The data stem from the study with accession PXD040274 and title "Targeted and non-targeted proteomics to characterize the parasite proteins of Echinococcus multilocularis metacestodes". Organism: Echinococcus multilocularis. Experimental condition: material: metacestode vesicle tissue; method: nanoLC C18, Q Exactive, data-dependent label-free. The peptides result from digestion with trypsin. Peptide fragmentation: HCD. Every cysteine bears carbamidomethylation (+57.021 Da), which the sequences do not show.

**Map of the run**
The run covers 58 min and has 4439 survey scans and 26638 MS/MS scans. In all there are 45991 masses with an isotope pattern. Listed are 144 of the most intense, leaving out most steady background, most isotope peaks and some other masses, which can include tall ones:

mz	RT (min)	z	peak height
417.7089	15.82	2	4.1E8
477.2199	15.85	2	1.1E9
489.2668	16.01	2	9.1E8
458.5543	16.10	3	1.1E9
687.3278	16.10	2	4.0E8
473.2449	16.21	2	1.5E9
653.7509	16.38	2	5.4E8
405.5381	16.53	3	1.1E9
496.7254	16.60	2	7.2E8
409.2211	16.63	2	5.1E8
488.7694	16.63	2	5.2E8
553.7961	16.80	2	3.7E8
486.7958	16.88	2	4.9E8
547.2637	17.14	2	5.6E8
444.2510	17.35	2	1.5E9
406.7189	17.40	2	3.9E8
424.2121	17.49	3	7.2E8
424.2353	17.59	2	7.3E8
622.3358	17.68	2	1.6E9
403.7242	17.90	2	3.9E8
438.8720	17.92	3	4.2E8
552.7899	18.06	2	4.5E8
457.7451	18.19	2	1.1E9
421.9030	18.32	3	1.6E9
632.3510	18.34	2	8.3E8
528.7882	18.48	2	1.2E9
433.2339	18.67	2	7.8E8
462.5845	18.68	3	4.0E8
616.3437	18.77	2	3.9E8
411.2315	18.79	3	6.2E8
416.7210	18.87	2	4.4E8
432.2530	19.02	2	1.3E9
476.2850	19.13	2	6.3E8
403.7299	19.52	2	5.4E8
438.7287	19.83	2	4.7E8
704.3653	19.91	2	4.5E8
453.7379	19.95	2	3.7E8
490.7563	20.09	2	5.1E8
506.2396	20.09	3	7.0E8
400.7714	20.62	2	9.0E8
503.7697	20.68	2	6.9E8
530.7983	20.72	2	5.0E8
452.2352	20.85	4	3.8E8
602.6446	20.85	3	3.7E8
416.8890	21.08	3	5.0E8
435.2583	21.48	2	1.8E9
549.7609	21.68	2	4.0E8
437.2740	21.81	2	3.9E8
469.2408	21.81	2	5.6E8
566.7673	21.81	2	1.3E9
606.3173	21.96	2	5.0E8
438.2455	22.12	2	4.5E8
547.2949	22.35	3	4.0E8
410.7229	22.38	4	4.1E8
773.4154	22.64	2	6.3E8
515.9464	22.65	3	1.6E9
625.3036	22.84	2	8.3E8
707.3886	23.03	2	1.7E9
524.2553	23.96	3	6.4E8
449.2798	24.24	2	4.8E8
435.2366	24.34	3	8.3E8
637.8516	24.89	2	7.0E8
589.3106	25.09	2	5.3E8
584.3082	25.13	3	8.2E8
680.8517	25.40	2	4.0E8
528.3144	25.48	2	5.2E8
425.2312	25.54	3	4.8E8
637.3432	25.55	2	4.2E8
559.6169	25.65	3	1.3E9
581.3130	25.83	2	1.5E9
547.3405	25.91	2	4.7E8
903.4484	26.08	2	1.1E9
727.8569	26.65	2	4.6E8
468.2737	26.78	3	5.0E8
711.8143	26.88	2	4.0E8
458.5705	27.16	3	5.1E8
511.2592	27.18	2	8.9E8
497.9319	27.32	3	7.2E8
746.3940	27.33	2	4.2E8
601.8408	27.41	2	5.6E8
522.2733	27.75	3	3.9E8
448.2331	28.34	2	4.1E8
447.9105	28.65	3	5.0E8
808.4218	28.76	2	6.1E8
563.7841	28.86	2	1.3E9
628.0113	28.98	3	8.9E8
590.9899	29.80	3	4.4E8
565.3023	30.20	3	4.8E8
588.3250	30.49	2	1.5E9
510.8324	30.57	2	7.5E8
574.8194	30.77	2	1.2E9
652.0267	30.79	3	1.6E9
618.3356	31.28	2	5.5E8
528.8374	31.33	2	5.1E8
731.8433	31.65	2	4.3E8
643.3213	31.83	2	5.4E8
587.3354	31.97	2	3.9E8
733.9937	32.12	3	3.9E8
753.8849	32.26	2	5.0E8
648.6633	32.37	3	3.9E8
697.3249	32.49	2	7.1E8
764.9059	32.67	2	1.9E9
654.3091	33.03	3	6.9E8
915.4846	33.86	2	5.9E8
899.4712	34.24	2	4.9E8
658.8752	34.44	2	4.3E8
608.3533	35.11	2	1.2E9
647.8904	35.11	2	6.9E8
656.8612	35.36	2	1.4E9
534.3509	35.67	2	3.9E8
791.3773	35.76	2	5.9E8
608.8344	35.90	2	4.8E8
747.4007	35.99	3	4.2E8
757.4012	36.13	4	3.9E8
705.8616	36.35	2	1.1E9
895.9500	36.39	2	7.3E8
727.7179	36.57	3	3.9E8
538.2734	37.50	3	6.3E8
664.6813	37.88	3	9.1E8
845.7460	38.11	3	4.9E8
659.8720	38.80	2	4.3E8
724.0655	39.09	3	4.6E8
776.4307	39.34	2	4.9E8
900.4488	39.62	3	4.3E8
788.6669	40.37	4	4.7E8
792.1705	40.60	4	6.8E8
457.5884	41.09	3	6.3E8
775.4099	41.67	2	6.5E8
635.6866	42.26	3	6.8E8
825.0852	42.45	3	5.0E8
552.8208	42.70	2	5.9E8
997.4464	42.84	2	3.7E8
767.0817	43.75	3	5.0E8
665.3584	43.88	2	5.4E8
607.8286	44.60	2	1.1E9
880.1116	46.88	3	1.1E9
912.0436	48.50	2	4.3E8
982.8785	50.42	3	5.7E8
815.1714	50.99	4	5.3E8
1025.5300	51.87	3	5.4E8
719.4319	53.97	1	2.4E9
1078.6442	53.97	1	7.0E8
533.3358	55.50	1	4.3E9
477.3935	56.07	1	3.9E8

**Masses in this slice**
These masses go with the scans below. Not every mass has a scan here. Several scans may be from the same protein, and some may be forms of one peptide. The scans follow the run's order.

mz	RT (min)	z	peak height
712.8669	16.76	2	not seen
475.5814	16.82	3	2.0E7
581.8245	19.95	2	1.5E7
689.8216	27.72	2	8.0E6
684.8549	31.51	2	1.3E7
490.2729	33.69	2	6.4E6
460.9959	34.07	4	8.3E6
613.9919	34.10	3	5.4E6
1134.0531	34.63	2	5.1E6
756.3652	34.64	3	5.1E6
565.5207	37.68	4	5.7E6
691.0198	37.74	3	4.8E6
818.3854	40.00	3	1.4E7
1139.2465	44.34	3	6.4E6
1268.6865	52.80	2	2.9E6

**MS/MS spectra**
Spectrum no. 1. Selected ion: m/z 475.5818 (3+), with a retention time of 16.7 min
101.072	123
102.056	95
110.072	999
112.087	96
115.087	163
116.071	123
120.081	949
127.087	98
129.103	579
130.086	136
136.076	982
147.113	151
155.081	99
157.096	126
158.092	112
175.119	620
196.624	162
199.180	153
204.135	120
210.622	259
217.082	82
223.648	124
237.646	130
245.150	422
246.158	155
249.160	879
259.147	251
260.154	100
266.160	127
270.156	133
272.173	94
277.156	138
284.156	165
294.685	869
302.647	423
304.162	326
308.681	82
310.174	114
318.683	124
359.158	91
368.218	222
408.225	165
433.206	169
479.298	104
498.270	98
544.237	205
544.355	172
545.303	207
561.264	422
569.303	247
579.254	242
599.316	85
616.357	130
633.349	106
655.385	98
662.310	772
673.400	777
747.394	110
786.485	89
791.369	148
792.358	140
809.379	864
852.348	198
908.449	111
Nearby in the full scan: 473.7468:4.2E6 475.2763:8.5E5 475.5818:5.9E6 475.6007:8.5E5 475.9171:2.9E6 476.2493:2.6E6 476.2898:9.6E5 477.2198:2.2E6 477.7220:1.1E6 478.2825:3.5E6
Rank 1: HKGPPVFTQEER
Estimated confidence: secure
Lower-ranked matches: none
Protein: ethanolamine-phosphate cytidylyltransferase (EmuJ_000163700, A0A087VZN5)
Interpreted peaks: {"101.072": "imm. Q", "102.056": "imm. E", "110.072": "imm. H", "112.087": "imm. R-NH3", "120.081": "imm. F", "158.092": "y1-NH3", "175.119": "y1", "210.622": "b4^2+", "259.147": "b5^2+", "266.160": "b2", "304.162": "y2", "308.681": "b6^2+", "359.158": "internal-TQE", "433.206": "y3", "544.237": "y4-NH3", "561.264": "y4", "616.357": "b6", "662.310": "y5", "791.369": "y6-H2O", "792.358": "y6-NH3", "809.379": "y6", "908.449": "y7"}

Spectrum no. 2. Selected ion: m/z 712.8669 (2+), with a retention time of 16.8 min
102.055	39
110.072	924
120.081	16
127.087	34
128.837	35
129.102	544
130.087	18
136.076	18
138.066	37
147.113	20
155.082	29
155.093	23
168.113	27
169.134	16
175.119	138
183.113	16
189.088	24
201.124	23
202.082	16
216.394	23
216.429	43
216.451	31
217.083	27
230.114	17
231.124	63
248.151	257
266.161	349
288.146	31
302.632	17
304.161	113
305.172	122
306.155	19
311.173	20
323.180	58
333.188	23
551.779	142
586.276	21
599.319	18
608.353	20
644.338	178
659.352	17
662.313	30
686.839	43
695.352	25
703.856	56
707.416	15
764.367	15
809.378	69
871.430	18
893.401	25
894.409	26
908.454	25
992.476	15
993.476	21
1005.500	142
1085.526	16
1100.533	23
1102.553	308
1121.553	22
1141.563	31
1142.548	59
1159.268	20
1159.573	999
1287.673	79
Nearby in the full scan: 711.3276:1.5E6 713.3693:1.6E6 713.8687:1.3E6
The same neutral mass as scan 1, in a different charge state and at about the same time. Recurring here: scan 1's b2, y1, y2, y5, y6 and y7.
Rank 1: HKGPPVFTQEER
Estimated confidence: secure
Lower-ranked matches: none
Protein: ethanolamine-phosphate cytidylyltransferase (EmuJ_000163700, A0A087VZN5)
Interpreted peaks: {"102.055": "imm. E", "110.072": "imm. H", "120.081": "imm. F", "127.087": "internal-GP-CO", "155.082": "internal-GP", "175.119": "y1", "230.114": "internal-TQ", "248.151": "b2-H2O", "266.161": "b2", "304.161": "y2", "305.172": "b3-H2O", "306.155": "b3-NH3", "323.180": "b3", "551.779": "y9^2+", "644.338": "y11^2+", "662.313": "y5", "703.856": "prec-H2O^2+", "809.378": "y6", "908.454": "y7", "1005.500": "y8", "1085.526": "y9-NH3", "1102.553": "y9", "1141.563": "y10-H2O", "1142.548": "y10-NH3", "1159.573": "y10", "1287.673": "y11"}

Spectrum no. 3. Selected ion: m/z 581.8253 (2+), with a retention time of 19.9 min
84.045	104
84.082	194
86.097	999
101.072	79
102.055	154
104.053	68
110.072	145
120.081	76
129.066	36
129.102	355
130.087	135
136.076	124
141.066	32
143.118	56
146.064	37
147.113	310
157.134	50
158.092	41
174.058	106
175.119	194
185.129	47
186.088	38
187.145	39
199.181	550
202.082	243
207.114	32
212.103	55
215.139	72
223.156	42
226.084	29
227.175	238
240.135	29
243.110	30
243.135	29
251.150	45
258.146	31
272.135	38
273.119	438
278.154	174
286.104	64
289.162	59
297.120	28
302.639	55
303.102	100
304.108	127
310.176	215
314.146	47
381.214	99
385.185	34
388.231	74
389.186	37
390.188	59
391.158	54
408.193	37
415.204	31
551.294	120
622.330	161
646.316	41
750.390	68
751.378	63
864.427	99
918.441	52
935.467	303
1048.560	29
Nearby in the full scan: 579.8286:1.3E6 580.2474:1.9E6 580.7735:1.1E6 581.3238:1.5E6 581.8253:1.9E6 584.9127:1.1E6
Rank 1: IIANQAYVNR with an M+1 precursor
Estimated confidence: secure
Lower-ranked matches: none
Protein: ethanolamine-phosphate cytidylyltransferase (EmuJ_000163700, A0A087VZN5)
Interpreted peaks: {"84.045": "imm. Q-NH3", "86.097": "imm. L/I", "101.072": "imm. Q", "136.076": "imm. Y", "157.134": "internal-IA-CO", "158.092": "y1-NH3", "175.119": "y1", "185.129": "internal-IA", "186.088": "internal-AN", "199.181": "a2", "227.175": "b2", "243.110": "internal-NQ", "272.135": "y2-NH3", "289.162": "y2", "314.146": "internal-ANQ", "385.185": "internal-ANQA", "388.231": "y3", "551.294": "y4", "622.330": "y5", "750.390": "y6", "864.427": "y7", "918.441": "y8-NH3", "935.467": "y8", "1048.560": "y9"}

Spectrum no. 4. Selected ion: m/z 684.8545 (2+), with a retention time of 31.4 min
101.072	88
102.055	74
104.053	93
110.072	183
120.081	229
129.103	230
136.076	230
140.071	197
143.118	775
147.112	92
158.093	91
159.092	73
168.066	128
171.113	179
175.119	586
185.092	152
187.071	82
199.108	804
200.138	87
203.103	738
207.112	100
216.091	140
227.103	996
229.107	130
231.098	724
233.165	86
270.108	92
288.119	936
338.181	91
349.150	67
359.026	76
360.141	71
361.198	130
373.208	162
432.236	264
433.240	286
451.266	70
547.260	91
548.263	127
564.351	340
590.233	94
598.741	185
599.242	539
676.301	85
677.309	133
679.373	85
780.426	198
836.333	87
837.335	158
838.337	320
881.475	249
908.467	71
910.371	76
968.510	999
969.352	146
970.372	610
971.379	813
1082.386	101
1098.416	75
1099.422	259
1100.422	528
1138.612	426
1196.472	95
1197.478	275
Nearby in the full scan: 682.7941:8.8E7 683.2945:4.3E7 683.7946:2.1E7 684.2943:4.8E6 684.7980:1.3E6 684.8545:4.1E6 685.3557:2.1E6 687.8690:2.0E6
Rank 1: TEGISTTDLLYR
Estimated confidence: secure
Lower-ranked matches: none
Protein: ethanolamine-phosphate cytidylyltransferase (EmuJ_000163700, A0A087VZN5)
Interpreted peaks: {"102.055": "imm. E", "136.076": "imm. Y", "158.093": "y1-NH3", "175.119": "y1", "203.103": "a2", "231.098": "b2", "270.108": "b3-H2O", "288.119": "b3", "338.181": "y2", "432.236": "y7-H2O^2+", "451.266": "y3", "564.351": "y4", "679.373": "y5", "780.426": "y6", "881.475": "y7", "968.510": "y8", "1138.612": "y10"}

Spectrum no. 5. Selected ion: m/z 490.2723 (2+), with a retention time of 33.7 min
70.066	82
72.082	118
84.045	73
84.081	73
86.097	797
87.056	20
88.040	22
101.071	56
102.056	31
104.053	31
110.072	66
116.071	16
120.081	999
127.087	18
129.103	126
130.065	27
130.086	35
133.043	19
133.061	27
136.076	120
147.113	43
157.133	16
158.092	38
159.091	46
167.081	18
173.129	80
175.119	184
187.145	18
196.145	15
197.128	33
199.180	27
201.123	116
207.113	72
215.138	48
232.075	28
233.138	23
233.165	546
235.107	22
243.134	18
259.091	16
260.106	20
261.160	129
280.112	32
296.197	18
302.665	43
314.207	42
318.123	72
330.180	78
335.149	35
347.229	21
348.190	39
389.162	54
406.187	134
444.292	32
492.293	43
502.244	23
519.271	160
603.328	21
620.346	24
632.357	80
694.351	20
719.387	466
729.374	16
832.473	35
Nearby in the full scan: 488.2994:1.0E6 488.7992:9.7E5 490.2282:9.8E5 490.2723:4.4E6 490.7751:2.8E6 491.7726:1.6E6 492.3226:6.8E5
Rank 1: FLSLLACR
Estimated confidence: secure
Lower-ranked matches: none
Protein: ethanolamine-phosphate cytidylyltransferase (EmuJ_000163700, A0A087VZN5)
Interpreted peaks: {"86.097": "imm. L/I", "120.081": "imm. F", "133.043": "imm. C(cam)", "158.092": "y1-NH3", "173.129": "internal-LS-CO", "175.119": "y1", "201.123": "internal-LS", "232.075": "internal-AC", "233.165": "a2", "261.160": "b2", "296.197": "internal-LSL-H2O", "314.207": "internal-LSL", "318.123": "y2-NH3", "330.180": "b3-H2O", "335.149": "y2", "348.190": "b3", "389.162": "y3-NH3", "406.187": "y3", "502.244": "y4-NH3", "519.271": "y4", "632.357": "y5", "719.387": "y6", "832.473": "y7"}

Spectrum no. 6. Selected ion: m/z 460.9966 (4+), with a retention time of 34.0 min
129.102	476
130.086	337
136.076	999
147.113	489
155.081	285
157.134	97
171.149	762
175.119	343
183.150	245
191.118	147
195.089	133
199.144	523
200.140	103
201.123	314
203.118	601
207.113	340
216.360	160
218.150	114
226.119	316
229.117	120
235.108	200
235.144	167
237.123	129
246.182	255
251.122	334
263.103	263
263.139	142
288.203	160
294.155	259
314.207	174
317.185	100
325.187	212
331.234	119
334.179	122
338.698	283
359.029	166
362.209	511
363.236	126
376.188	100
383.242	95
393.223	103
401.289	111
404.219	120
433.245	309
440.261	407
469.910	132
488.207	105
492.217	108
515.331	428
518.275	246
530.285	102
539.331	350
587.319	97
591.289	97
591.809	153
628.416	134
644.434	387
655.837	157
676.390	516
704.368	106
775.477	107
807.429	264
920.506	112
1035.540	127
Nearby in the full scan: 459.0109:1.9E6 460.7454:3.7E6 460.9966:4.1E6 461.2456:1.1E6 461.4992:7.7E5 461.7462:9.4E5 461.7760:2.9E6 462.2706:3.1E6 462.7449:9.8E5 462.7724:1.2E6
Rank 1: VVYAPGAFDLMHVGHVK with an M+1 precursor
Estimated confidence: secure
Lower-ranked matches: none
Protein: ethanolamine-phosphate cytidylyltransferase (EmuJ_000163700, A0A087VZN5)
Interpreted peaks: {"129.102": "y1-H2O", "130.086": "y1-NH3", "136.076": "imm. Y", "147.113": "y1", "155.081": "internal-PG", "171.149": "a2", "195.089": "internal-GH", "199.144": "b2", "201.123": "internal-DL-CO", "207.113": "internal-YA-CO", "226.119": "internal-APG", "229.117": "internal-DL", "235.108": "internal-YA", "235.144": "internal-VY-CO", "246.182": "y2", "263.103": "internal-FD", "263.139": "internal-VY", "294.155": "internal-HVG", "334.179": "internal-VYA", "338.698": "y6^2+", "362.209": "b3", "376.188": "internal-FDL", "383.242": "y3", "393.223": "internal-VGHV", "404.219": "y7^2+", "433.245": "b4", "440.261": "y4", "469.910": "y13^3+", "518.275": "y9^2+", "539.331": "y5", "587.319": "b6", "591.809": "y10^2+", "655.837": "y12^2+", "676.390": "y6", "704.368": "y13^2+", "807.429": "y7", "920.506": "y8", "1035.540": "y9"}

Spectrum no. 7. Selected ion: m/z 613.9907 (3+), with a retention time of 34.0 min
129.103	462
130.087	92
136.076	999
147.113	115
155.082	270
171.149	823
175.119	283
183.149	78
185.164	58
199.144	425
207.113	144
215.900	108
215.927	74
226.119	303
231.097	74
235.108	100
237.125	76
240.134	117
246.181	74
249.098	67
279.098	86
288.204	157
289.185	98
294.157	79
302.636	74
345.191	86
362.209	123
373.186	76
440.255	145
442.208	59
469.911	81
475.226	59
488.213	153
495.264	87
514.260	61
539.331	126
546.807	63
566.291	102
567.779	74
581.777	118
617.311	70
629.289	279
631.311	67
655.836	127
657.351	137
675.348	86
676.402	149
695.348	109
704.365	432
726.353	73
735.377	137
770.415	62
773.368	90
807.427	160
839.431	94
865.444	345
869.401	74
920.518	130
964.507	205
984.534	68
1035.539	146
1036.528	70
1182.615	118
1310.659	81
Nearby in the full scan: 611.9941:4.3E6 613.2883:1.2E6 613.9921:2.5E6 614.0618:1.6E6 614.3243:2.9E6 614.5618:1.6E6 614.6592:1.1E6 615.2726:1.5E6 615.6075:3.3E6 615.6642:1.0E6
Rank 1: VVYAPGAFDLMHVGHVK
Estimated confidence: secure
Lower-ranked matches: none
Protein: ethanolamine-phosphate cytidylyltransferase (EmuJ_000163700, A0A087VZN5)
Interpreted peaks: {"129.103": "y1-H2O", "130.087": "y1-NH3", "136.076": "imm. Y", "147.113": "y1", "155.082": "internal-PG", "171.149": "a2", "199.144": "b2", "207.113": "internal-YA-CO", "226.119": "internal-APG", "235.108": "internal-YA", "246.181": "y2", "294.157": "internal-HVG", "362.209": "b3", "373.186": "internal-PGAF", "440.255": "y4", "488.213": "internal-PGAFD", "539.331": "y5", "655.836": "y12^2+", "676.402": "y6", "695.348": "y13-H2O^2+", "704.365": "y13^2+", "807.427": "y7", "920.518": "y8", "1035.539": "y9", "1182.615": "y10", "1310.659": "y12"}

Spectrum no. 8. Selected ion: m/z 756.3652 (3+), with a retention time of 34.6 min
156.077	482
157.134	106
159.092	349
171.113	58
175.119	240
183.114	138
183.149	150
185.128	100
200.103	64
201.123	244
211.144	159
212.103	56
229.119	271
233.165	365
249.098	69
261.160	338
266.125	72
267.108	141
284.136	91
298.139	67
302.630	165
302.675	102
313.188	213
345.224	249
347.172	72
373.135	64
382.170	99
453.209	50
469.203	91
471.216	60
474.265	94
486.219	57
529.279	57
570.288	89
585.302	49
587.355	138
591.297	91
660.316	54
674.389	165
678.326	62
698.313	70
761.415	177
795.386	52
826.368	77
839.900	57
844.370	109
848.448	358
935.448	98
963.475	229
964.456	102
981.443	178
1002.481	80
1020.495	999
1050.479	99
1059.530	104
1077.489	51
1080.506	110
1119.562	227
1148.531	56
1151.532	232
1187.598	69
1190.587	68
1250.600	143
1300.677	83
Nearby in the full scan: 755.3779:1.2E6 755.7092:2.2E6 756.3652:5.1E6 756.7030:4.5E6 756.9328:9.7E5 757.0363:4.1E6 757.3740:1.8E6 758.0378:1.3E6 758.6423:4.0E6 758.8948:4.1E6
Rank 1: IAQFMSPGSGTAVGDSSSLEGIR
Estimated confidence: probable
Lower-ranked matches: none
Protein: ethanolamine-phosphate cytidylyltransferase (EmuJ_000163700, A0A087VZN5)
Interpreted peaks: {"157.134": "a2", "171.113": "internal-AV", "175.119": "y1", "183.114": "internal-SL-H2O", "185.128": "b2", "200.103": "internal-AQ", "201.123": "internal-SL", "313.188": "b3", "345.224": "y3", "347.172": "internal-AQF", "471.216": "internal-PGSGTA", "474.265": "y4", "587.355": "y5", "591.297": "b5", "660.316": "b6-H2O", "674.389": "y6", "678.326": "b6", "761.415": "y7", "795.386": "y17^2+", "848.448": "y8", "963.475": "y9", "1002.481": "y10-H2O", "1020.495": "y10", "1077.489": "b11", "1119.562": "y11", "1148.531": "b12", "1190.587": "y12"}

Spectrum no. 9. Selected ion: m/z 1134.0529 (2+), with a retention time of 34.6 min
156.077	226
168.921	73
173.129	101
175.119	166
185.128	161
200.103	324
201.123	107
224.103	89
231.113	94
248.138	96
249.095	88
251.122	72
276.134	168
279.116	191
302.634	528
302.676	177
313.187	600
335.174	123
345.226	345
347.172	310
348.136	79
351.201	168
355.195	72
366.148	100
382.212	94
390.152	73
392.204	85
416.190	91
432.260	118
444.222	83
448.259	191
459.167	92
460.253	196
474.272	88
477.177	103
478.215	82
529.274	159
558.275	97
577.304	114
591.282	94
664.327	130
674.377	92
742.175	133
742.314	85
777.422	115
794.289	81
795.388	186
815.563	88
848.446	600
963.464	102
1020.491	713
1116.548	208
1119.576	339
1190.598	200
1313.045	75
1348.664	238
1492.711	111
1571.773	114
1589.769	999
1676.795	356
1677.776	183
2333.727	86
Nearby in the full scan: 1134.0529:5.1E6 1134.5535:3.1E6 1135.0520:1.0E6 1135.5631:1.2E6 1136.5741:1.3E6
The same neutral mass as scan 8, in a different charge state and at about the same time. Recurring here: that scan's y4, y6, y8, y9, y10, y11, y12 and y17^2+.
Rank 1: IAQFMSPGSGTAVGDSSSLEGIR
Estimated confidence: secure
Lower-ranked matches: none
Protein: ethanolamine-phosphate cytidylyltransferase (EmuJ_000163700, A0A087VZN5)
Interpreted peaks: {"173.129": "internal-SL-CO", "175.119": "y1", "185.128": "b2", "200.103": "internal-AQ", "201.123": "internal-SL", "248.138": "internal-QF-CO", "251.122": "internal-FM-CO", "276.134": "internal-QF", "279.116": "internal-FM", "313.187": "b3", "345.226": "y3", "347.172": "internal-AQF", "348.136": "internal-FMS-H2O", "366.148": "internal-FMS", "432.260": "a4", "460.253": "b4", "474.272": "y4", "674.377": "y6", "795.388": "y17^2+", "848.446": "y8", "963.464": "y9", "1020.491": "y10", "1119.576": "y11", "1190.598": "y12", "1348.664": "y14", "1492.711": "y16", "1571.773": "y17-H2O", "1589.769": "y17", "1676.795": "y18"}

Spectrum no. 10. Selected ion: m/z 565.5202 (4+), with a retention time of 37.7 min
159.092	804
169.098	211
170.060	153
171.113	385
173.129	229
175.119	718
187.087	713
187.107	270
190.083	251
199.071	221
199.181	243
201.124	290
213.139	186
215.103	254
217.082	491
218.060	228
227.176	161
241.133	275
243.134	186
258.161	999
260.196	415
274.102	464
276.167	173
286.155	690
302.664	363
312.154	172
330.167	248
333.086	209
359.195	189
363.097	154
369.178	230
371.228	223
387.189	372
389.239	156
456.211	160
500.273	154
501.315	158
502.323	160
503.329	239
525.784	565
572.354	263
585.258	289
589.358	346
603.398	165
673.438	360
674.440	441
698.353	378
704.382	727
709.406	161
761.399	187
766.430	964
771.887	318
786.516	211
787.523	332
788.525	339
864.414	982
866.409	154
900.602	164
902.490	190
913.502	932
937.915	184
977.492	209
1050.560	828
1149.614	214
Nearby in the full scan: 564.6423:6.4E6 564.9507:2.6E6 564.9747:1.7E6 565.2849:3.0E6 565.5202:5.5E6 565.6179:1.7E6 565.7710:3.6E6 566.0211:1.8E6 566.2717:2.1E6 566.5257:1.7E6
Rank 1: VWVDGCFDMVHFGHANLVR
Estimated confidence: secure
Lower-ranked matches: none
Protein: ethanolamine-phosphate cytidylyltransferase (EmuJ_000163700, A0A087VZN5)
Interpreted peaks: {"159.092": "imm. W", "175.119": "y1", "258.161": "a2", "286.155": "b2", "333.086": "internal-DGC", "501.315": "y4", "525.784": "y9^2+", "572.354": "y5", "698.353": "y12^2+", "709.406": "y6", "766.430": "y7", "771.887": "y13^2+", "913.502": "y8", "1050.560": "y9"}

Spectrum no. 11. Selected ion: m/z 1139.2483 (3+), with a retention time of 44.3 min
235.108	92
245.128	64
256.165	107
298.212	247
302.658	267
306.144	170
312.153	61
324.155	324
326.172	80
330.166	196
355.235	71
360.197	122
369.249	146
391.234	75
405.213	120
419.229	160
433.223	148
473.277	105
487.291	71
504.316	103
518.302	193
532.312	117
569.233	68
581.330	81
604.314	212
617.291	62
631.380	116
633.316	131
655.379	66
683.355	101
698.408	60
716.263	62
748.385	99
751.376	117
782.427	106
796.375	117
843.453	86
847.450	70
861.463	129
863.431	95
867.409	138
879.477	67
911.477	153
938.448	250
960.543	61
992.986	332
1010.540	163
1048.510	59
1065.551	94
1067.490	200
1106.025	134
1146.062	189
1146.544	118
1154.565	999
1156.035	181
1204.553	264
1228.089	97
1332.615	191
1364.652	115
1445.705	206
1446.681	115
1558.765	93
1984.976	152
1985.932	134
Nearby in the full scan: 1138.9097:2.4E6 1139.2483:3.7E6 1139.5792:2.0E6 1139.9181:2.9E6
Rank 1: LLAAYVTEVFPPEPGSNALLQHEAAYCLGQR with an M+1 precursor
Estimated confidence: secure
Lower-ranked matches: none
Protein: Deoxyhypusine hydroxylase (A0A068Y6U4)
Interpreted peaks: {"235.108": "internal-AY", "245.128": "internal-FP", "256.165": "internal-LAA", "298.212": "b3", "306.144": "internal-AAY", "312.153": "internal-VTE-H2O", "324.155": "internal-PPE", "330.166": "internal-VTE", "355.235": "internal-LLQ", "360.197": "y3", "369.249": "b4", "405.213": "internal-AAYV", "419.229": "internal-LAAY", "473.277": "y4", "504.316": "a5", "532.312": "b5", "631.380": "b6", "633.316": "y5", "796.375": "y6", "843.453": "b8-H2O", "861.463": "b8", "863.431": "y15-H2O^2+", "867.409": "y7", "938.448": "y8", "960.543": "b9", "992.986": "y18^2+", "1048.510": "y19-H2O^2+", "1067.490": "y9", "1106.025": "y20^2+", "1146.062": "y21-NH3^2+", "1154.565": "y21^2+", "1204.553": "y10", "1228.089": "y22^2+", "1332.615": "y11", "1445.705": "y12", "1558.765": "y13", "1984.976": "y18"}

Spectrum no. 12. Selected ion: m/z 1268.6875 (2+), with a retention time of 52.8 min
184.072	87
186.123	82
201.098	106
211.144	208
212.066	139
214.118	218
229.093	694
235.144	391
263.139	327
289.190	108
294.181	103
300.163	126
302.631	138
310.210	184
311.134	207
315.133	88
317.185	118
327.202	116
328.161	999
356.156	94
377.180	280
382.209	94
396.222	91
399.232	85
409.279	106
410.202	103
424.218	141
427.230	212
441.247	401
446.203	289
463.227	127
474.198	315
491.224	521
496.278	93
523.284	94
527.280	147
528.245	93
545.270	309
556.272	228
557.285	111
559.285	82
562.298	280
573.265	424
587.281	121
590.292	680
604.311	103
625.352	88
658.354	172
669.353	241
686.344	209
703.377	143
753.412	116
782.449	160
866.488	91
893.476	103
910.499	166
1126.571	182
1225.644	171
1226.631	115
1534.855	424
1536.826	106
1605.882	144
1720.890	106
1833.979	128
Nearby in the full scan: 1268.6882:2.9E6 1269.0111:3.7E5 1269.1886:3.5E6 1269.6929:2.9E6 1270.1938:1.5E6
Rank 1: YVNNVILDAPLVVTDQLLDFFK
Estimated confidence: secure
Lower-ranked matches: none
Protein: ethanolamine-phosphate cytidylyltransferase (EmuJ_000163700, A0A087VZN5)
Interpreted peaks: {"186.123": "internal-VN-CO", "201.098": "internal-NN-CO", "211.144": "internal-PL", "214.118": "internal-VN", "229.093": "internal-NN", "235.144": "a2", "263.139": "b2", "294.181": "y2", "310.210": "internal-PLV", "327.202": "internal-NVI", "328.161": "internal-VNN", "377.180": "b3", "409.279": "internal-PLVV", "424.218": "y3-NH3", "427.230": "internal-VNNV", "441.247": "y3", "463.227": "a4", "474.198": "b4-NH3", "491.224": "b4", "556.272": "y4", "562.298": "a5", "573.265": "b5-NH3", "590.292": "b5", "625.352": "internal-PLVVTD", "669.353": "y5", "686.344": "b6-NH3", "703.377": "b6", "782.449": "y6", "893.476": "y7-NH3", "910.499": "y7", "1126.571": "y9", "1225.644": "y10", "1534.855": "y13", "1605.882": "y14", "1720.890": "y15", "1833.979": "y16"}

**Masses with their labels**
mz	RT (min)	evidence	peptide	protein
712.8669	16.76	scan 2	HKGPPVFTQEER	ethanolamine-phosphate cytidylyltransferase (A0A087VZN5)
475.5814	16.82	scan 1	HKGPPVFTQEER	ethanolamine-phosphate cytidylyltransferase (A0A087VZN5)
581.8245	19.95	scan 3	IIANQAYVNR with an M+1 precursor	ethanolamine-phosphate cytidylyltransferase (A0A087VZN5)
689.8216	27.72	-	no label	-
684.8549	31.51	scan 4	TEGISTTDLLYR	ethanolamine-phosphate cytidylyltransferase (A0A087VZN5)
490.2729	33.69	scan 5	FLSLLACR	ethanolamine-phosphate cytidylyltransferase (A0A087VZN5)
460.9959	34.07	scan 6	VVYAPGAFDLMHVGHVK with an M+1 precursor	ethanolamine-phosphate cytidylyltransferase (A0A087VZN5)
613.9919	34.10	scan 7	VVYAPGAFDLMHVGHVK	ethanolamine-phosphate cytidylyltransferase (A0A087VZN5)
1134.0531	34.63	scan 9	IAQFMSPGSGTAVGDSSSLEGIR	ethanolamine-phosphate cytidylyltransferase (A0A087VZN5)
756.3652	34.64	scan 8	IAQFMSPGSGTAVGDSSSLEGIR	ethanolamine-phosphate cytidylyltransferase (A0A087VZN5)
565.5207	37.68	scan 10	VWVDGCFDMVHFGHANLVR	ethanolamine-phosphate cytidylyltransferase (A0A087VZN5)
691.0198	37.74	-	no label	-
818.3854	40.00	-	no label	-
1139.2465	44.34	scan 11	LLAAYVTEVFPPEPGSNALLQHEAAYCLGQR with an M+1 precursor	Deoxyhypusine hydroxylase (A0A068Y6U4)
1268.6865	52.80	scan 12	YVNNVILDAPLVVTDQLLDFFK	ethanolamine-phosphate cytidylyltransferase (A0A087VZN5)

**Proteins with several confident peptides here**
- Scans 1, 2, 3, 4, 5, 6, 7, 8, 9, 10 and 12: 8 peptides of ethanolamine-phosphate cytidylyltransferase (EmuJ_000163700, A0A087VZN5). These scans cover residues 9-27, 59-70, 135-146, 190-212, 220-236, 275-304 and 352-361 of its 383 residues.